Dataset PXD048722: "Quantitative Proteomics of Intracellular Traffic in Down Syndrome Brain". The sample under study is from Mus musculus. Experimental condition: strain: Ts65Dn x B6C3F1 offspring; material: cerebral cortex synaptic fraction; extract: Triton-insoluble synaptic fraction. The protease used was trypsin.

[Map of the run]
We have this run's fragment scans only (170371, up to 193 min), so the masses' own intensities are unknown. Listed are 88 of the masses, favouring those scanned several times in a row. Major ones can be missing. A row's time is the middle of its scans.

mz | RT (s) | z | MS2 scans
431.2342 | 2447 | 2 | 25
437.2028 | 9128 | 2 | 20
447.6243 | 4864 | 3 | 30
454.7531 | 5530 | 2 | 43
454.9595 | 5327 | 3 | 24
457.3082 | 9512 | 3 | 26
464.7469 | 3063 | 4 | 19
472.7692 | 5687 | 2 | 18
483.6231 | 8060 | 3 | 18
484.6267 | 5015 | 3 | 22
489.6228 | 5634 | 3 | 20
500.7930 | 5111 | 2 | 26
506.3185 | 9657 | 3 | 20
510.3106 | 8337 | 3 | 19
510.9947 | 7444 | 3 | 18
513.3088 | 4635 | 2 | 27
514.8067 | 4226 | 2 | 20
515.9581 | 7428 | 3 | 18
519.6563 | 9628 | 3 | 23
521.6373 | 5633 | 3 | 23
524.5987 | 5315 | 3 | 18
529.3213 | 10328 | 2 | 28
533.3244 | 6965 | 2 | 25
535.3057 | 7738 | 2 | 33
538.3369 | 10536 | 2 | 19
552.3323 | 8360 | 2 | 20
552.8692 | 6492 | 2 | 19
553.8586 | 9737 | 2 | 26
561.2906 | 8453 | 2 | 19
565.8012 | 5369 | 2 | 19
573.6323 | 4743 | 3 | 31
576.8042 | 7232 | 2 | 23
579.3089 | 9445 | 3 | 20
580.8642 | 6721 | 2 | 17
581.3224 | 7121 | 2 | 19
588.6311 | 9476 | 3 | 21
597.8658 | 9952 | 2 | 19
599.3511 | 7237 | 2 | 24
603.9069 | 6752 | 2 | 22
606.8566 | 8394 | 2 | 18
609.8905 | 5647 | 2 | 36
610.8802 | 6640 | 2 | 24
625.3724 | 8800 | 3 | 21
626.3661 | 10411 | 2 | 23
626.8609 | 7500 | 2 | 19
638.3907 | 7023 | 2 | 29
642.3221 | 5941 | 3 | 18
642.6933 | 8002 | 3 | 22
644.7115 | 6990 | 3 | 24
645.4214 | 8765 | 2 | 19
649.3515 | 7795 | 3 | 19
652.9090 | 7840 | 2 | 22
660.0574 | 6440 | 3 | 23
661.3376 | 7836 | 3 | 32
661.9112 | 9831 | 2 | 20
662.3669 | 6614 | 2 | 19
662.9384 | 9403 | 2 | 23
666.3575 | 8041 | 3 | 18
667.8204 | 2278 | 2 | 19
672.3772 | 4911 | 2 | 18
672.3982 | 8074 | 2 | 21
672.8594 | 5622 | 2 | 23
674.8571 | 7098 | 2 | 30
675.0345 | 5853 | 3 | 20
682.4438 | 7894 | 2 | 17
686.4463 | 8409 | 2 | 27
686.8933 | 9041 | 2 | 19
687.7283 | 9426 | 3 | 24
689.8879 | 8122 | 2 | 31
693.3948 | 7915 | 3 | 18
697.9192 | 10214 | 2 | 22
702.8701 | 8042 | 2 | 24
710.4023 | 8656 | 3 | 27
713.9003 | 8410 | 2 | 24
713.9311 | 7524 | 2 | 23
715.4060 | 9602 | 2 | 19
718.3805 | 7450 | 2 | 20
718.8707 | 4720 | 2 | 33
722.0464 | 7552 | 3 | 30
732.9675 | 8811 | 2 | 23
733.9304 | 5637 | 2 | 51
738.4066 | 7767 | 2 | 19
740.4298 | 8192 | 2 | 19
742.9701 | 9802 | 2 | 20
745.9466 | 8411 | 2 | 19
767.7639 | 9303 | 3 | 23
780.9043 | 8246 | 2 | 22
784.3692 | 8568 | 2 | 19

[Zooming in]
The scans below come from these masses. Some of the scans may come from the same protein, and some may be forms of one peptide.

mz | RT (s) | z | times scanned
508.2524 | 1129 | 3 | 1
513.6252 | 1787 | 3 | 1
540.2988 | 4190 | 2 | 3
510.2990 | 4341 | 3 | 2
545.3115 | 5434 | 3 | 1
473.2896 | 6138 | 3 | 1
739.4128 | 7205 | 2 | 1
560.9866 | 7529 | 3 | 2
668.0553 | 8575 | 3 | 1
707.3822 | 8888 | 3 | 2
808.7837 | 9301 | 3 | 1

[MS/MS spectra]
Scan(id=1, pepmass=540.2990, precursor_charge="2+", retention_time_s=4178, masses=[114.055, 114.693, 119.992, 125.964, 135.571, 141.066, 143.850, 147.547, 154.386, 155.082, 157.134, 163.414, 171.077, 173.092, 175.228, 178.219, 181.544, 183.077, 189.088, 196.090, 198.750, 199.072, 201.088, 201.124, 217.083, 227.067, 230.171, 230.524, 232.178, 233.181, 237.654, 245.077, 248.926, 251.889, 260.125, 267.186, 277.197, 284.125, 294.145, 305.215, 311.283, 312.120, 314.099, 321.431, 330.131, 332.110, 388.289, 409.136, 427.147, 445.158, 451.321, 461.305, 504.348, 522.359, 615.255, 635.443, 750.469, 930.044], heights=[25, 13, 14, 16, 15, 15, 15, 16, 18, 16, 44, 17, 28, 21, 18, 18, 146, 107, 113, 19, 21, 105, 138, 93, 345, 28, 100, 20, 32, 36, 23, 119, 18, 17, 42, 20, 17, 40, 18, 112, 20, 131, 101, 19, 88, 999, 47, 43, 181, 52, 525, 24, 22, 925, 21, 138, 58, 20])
Putative IDs:
  (+42.01)-ASEDIAK(+304.21) | 99%
From: Ran GTPase-activating protein 1 (Rangap1, P46061)
Annotated peaks:
- int SED, 332.11
- y2+, 522.36
- y1+, 451.32
- int SE, 217.08
- b4-H2O+, 427.15
- b2+, 201.09
- y3+, 635.44
- b3-H2O+, 312.12
- int ED, 245.08
- int SE-CO, 189.09
- intact tag, 305.22
- b2-H2O+, 183.08
- int SE-H2O, 199.07
- int SED-H2O, 314.10
- b3+, 330.13
- y4+, 750.47
- b4+, 445.16
- int ED-H2O, 227.07
- b1+, 114.06
- y2-H2O+, 504.35
- a2+, 173.09

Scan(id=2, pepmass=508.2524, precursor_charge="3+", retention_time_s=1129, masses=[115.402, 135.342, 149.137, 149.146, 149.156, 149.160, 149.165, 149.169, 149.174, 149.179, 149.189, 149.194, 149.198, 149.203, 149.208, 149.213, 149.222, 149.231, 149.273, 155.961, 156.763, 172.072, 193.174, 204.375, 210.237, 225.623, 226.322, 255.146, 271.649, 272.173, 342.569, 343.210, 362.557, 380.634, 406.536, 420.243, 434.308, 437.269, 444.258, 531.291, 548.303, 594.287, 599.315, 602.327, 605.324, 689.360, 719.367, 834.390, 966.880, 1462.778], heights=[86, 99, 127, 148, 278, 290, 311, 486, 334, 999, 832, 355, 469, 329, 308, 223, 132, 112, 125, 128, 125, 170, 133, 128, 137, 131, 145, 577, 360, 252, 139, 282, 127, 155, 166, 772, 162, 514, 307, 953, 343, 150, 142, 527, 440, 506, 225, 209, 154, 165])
Putative IDs:
  (+304.21)-DQGNDSASTAPR | 99%
From: Oxidation resistance protein 1 (Oxr1, Q4KMM3)
Annotated peaks:
- y5+, 531.29
- b1+, 420.24
- y2-NH3+, 255.15
- y6+, 602.33
- y7+, 689.36
- b3+, 605.32
- b2+, 548.30
- y4+, 444.26
- y3+, 343.21
- y2+, 272.17
- b4+, 719.37
- b5+, 834.39

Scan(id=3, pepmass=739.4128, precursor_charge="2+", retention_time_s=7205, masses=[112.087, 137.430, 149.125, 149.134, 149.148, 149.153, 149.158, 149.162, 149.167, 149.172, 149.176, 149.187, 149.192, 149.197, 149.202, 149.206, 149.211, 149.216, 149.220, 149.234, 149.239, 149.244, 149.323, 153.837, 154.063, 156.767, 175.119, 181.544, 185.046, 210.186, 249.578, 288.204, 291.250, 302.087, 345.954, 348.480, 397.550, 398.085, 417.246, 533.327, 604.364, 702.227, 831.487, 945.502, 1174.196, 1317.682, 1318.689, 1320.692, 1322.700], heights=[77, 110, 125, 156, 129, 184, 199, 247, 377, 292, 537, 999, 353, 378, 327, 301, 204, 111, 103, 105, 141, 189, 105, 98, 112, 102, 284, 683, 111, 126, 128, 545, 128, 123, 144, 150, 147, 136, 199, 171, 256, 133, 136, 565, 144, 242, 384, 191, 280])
Putative IDs:
  (+304.21)-IDALNTEELR | 99%
From: Oxidation resistance protein 1 (Oxr1, Q4KMM3)
Annotated peaks:
- y8+, 945.50
- y2+, 288.20
- y1+, 175.12
- b3+, 604.36
- y3+, 417.25
- b2+, 533.33
- b5+, 831.49
- immonium R-NH3, 112.09

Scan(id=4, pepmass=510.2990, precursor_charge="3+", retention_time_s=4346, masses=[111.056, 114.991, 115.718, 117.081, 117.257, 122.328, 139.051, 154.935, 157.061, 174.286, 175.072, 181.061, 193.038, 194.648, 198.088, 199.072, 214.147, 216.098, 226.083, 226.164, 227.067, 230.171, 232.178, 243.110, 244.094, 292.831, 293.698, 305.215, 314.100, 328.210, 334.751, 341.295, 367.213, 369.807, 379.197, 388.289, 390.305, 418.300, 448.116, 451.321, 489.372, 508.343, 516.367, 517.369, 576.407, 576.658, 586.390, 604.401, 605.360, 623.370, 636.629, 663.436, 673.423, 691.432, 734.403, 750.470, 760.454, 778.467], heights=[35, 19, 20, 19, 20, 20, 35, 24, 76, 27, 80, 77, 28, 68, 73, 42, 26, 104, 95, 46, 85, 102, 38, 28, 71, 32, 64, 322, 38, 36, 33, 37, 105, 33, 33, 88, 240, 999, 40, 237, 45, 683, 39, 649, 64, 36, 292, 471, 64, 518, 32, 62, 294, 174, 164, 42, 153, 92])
Putative IDs:
  (+304.21)-IVSSSQDGK(+304.21) | 99%
From: Guanine nucleotide-binding protein subunit beta-5 (Gnb5, P62881)
Annotated peaks:
- b1+, 418.30
- y2+, 508.34
- b2+, 517.37
- y3+, 623.37
- b3+, 604.40
- intact tag, 305.22
- b4-H2O+, 673.42
- b3-H2O+, 586.39
- a1+, 390.31
- y1+, 451.32
- b4+, 691.43
- y4-NH3+, 734.40
- b5-H2O+, 760.45
- y4-H2O++, 367.21
- int SQ, 216.10
- b5+, 778.47
- int SS, 175.07
- int SS-H2O, 157.06
- int SQ-H2O, 198.09
- int QD, 244.09
- a3+, 576.41
- y3-H2O+, 605.36
- a4+, 663.44
- y1++, 226.16
- a2+, 489.37
- a5+, 750.47

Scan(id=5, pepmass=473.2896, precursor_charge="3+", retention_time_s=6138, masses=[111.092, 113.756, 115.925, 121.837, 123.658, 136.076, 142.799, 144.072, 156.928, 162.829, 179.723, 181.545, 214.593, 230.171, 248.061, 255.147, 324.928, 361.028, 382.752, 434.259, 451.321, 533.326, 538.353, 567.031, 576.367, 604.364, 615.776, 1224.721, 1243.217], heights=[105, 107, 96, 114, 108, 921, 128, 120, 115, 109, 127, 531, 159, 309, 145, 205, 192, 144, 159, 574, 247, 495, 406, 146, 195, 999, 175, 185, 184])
Putative IDs:
  (+304.21)-EVAIYSK(+304.21) | 75%
From: Guanine nucleotide-binding protein subunit beta-5 (Gnb5, P62881), if the peptide is right
Annotated peaks:
- b3+, 604.36
- immonium Y, 136.08
- b1+, 434.26
- b2+, 533.33
- y2+, 538.35
- y1+, 451.32
- a3+, 576.37

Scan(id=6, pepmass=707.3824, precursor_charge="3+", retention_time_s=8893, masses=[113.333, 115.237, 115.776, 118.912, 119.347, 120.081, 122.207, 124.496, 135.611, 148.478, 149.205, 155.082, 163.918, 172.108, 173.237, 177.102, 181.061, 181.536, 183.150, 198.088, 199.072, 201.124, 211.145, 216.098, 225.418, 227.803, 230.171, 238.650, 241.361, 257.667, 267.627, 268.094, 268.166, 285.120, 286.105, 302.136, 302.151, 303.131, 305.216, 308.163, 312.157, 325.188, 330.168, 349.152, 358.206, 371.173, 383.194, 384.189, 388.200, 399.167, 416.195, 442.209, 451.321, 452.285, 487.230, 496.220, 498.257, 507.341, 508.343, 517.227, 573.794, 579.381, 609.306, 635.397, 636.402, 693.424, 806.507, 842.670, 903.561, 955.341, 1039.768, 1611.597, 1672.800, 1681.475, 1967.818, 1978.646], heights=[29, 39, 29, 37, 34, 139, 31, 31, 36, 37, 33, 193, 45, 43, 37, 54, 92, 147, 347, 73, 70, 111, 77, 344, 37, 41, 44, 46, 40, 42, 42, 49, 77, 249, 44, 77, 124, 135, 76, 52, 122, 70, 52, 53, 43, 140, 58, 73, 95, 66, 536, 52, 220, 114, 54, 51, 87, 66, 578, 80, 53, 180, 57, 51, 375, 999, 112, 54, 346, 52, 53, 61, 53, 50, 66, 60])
Putative IDs:
  SQSVDITAPGFNPLGGAGK(+304.21) | 99%
From: Oxidation resistance protein 1 (Oxr1, Q4KMM3)
Annotated peaks:
- y5+, 693.42
- y2+, 508.34
- int PGFN, 416.20
- y4+, 636.40
- int PL-CO, 183.15
- y7+, 903.56
- b2+, 216.10
- b3-H2O+, 285.12
- y1+, 451.32
- int PG, 155.08
- y3+, 579.38
- immonium F, 120.08
- b3+, 303.13
- int PGF, 302.15
- int DIT-H2O, 312.16
- y7++, 452.29
- y6+, 806.51
- b5+, 517.23
- int PLG, 268.17
- int PL, 211.15
- int SVD, 302.14
- intact tag, 305.22
- b2-H2O+, 198.09
- b4-H2O+, 384.19
- b2-NH3+, 199.07
- int NPL, 325.19
- int DIT, 330.17
- b3-NH3+, 286.11

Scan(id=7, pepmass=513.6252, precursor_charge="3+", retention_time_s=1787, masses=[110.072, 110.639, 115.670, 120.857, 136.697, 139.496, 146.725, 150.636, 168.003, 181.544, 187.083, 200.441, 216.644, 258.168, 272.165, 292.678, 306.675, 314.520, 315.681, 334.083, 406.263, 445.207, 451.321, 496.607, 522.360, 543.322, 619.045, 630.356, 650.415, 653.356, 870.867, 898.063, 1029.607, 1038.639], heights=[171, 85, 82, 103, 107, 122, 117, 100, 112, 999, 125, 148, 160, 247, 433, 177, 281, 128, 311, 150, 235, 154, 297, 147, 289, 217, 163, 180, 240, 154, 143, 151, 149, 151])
Putative IDs:
  (+304.21)-THSMQQAK(+304.21) | 99%
From: Oxidation resistance protein 1 (Oxr1, Q4KMM3)
Annotated peaks:
- b2++, 272.17
- b3++, 315.68
- y1+, 451.32
- y2+, 522.36
- b3-H2O++, 306.68
- y3+, 650.42
- b1+, 406.26
- b2+, 543.32
- b3+, 630.36
- immonium H, 110.07

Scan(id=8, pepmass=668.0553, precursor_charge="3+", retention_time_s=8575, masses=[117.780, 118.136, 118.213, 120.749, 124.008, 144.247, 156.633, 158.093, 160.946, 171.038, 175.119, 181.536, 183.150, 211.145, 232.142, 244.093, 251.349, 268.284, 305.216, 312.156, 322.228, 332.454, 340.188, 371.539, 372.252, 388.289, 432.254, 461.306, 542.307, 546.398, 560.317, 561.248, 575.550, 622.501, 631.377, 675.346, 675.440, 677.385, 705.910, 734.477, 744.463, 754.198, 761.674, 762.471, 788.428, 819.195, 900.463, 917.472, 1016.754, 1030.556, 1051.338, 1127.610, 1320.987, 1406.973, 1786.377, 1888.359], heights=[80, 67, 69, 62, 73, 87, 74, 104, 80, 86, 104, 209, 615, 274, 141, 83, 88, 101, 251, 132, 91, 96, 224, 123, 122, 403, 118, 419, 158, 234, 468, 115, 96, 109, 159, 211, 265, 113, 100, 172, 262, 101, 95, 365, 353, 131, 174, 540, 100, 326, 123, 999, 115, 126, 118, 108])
Putative IDs:
  IK(+304.21)ESLPIELDQLSGR | 99%
From: Oxidation resistance protein 1 (Oxr1, Q4KMM3)
Annotated peaks:
- y10+, 1127.61
- int LP-CO, 183.15
- y8+, 917.47
- y5+, 560.32
- b4+, 762.47
- y7+, 788.43
- y9+, 1030.56
- int LP, 211.15
- b3+, 675.44
- b4-H2O+, 744.46
- intact tag, 305.22
- b2+, 546.40
- int PIE, 340.19
- y6+, 675.35
- a4+, 734.48
- y5-H2O+, 542.31
- y2+, 232.14
- y4+, 432.25
- y1+, 175.12
- y1-NH3+, 158.09
- int DQ, 244.09

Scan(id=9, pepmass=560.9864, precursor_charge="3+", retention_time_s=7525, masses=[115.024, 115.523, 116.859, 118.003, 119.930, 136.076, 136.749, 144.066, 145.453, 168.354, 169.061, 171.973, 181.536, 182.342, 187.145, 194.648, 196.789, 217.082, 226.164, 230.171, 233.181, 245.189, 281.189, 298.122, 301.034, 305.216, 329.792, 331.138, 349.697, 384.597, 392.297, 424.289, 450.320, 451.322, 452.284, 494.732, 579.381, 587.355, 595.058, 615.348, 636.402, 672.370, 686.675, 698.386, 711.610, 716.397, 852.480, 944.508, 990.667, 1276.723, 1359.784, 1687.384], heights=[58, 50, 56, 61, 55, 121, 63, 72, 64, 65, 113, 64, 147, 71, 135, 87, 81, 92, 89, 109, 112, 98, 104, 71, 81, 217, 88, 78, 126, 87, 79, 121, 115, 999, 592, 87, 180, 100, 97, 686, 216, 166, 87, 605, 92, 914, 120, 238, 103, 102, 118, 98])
Putative IDs:
  (+304.21)-FYTIDTGQK(+304.21) | 99%
From: Oxidation resistance protein 1 (Oxr1, Q4KMM3)
Annotated peaks:
- y1+, 451.32
- b3+, 716.40
- b2+, 615.35
- b3-H2O+, 698.39
- b1+, 452.28
- b5+, 944.51
- intact tag, 305.22
- y3+, 636.40
- y2+, 579.38
- a1+, 424.29
- immonium Y, 136.08
- y5+, 852.48
- a2+, 587.36
- int DT, 217.08
- y1++, 226.16

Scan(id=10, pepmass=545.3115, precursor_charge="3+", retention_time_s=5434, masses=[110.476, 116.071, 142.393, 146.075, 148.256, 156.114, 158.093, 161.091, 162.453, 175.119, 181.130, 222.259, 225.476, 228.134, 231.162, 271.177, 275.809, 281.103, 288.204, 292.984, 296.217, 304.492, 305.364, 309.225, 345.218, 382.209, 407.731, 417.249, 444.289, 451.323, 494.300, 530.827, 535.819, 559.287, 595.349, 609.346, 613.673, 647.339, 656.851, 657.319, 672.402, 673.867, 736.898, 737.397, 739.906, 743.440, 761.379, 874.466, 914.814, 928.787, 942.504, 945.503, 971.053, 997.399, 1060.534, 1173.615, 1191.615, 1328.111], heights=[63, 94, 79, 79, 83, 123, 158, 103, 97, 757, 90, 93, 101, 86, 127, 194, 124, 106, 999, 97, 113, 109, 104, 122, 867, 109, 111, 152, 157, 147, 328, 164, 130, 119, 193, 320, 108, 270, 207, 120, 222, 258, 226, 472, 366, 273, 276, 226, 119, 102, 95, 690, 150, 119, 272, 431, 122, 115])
Relative to scan 3, the neutral mass is about 156.10 Da heavier. Shared peaks include scan 3's y1+, y2+, y3+ and y8+.
Putative IDs:
  (+304.21)-RIDALNTEELR | 99%
From: Oxidation resistance protein 1 (Oxr1, Q4KMM3)
Annotated peaks:
- y2+, 288.20
- b3++, 345.22
- y1+, 175.12
- y8+, 945.50
- y10+, 1173.62
- b6++, 494.30
- b8++, 609.35
- y6+, 761.38
- b4-NH3+, 743.44
- y9+, 1060.53
- y5+, 647.34
- b9++, 673.87
- y7+, 874.47
- b3-NH3+, 672.40
- y2-NH3+, 271.18
- y1-NH3+, 158.09
- y3+, 417.25
- b7-H2O++, 535.82
- b1++, 231.16
- int LN, 228.13

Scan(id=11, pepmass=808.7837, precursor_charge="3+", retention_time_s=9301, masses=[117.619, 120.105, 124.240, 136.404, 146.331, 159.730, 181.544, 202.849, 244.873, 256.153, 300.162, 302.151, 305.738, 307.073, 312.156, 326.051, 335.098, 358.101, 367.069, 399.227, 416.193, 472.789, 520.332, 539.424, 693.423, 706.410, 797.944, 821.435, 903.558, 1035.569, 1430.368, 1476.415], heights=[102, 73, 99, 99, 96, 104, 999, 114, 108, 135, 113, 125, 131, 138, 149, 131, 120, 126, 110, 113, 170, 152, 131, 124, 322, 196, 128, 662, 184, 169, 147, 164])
Compared with scan 6, the neutral mass is about 304.20 Da heavier. Recurring here: scan 6's y5+ and y7+. Shifted by that mass: that scan's b5+ to 821.44.
Putative IDs:
  (+304.21)-SQSVDITAPGFNPLGGAGK(+304.21) | 90%
From: Oxidation resistance protein 1 (Oxr1, Q4KMM3)
Annotated peaks:
- b5+, 821.44
- y5+, 693.42
- b4+, 706.41
- y7+, 903.56
- int PGFN, 416.19
- b7+, 1035.57
- int PGF, 302.15

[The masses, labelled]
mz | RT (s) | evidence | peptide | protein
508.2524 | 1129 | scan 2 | (+304.21)-DQGNDSASTAPR | Oxr1
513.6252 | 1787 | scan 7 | (+304.21)-THSMQQAK(+304.21) | Oxr1
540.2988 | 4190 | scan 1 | (+42.01)-ASEDIAK(+304.21) | Rangap1
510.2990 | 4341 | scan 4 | (+304.21)-IVSSSQDGK(+304.21) | Gnb5
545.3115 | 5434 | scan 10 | (+304.21)-RIDALNTEELR | Oxr1
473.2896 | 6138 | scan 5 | (+304.21)-EVAIYSK(+304.21) (uncertain) | Gnb5, if the peptide is right
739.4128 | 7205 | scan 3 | (+304.21)-IDALNTEELR | Oxr1
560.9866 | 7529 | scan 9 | (+304.21)-FYTIDTGQK(+304.21) | Oxr1
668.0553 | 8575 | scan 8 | IK(+304.21)ESLPIELDQLSGR | Oxr1
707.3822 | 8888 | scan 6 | SQSVDITAPGFNPLGGAGK(+304.21) | Oxr1
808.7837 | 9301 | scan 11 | (+304.21)-SQSVDITAPGFNPLGGAGK(+304.21) | Oxr1

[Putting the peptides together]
- Scans 2, 3, 6, 7, 8, 9, 10 and 11: 7 peptides of Oxidation resistance protein 1 (Oxr1, Q4KMM3). These scans cover residues 13-31, 70-78, 282-296, 318-329, 501-508 and 655-665 of its 866 residues.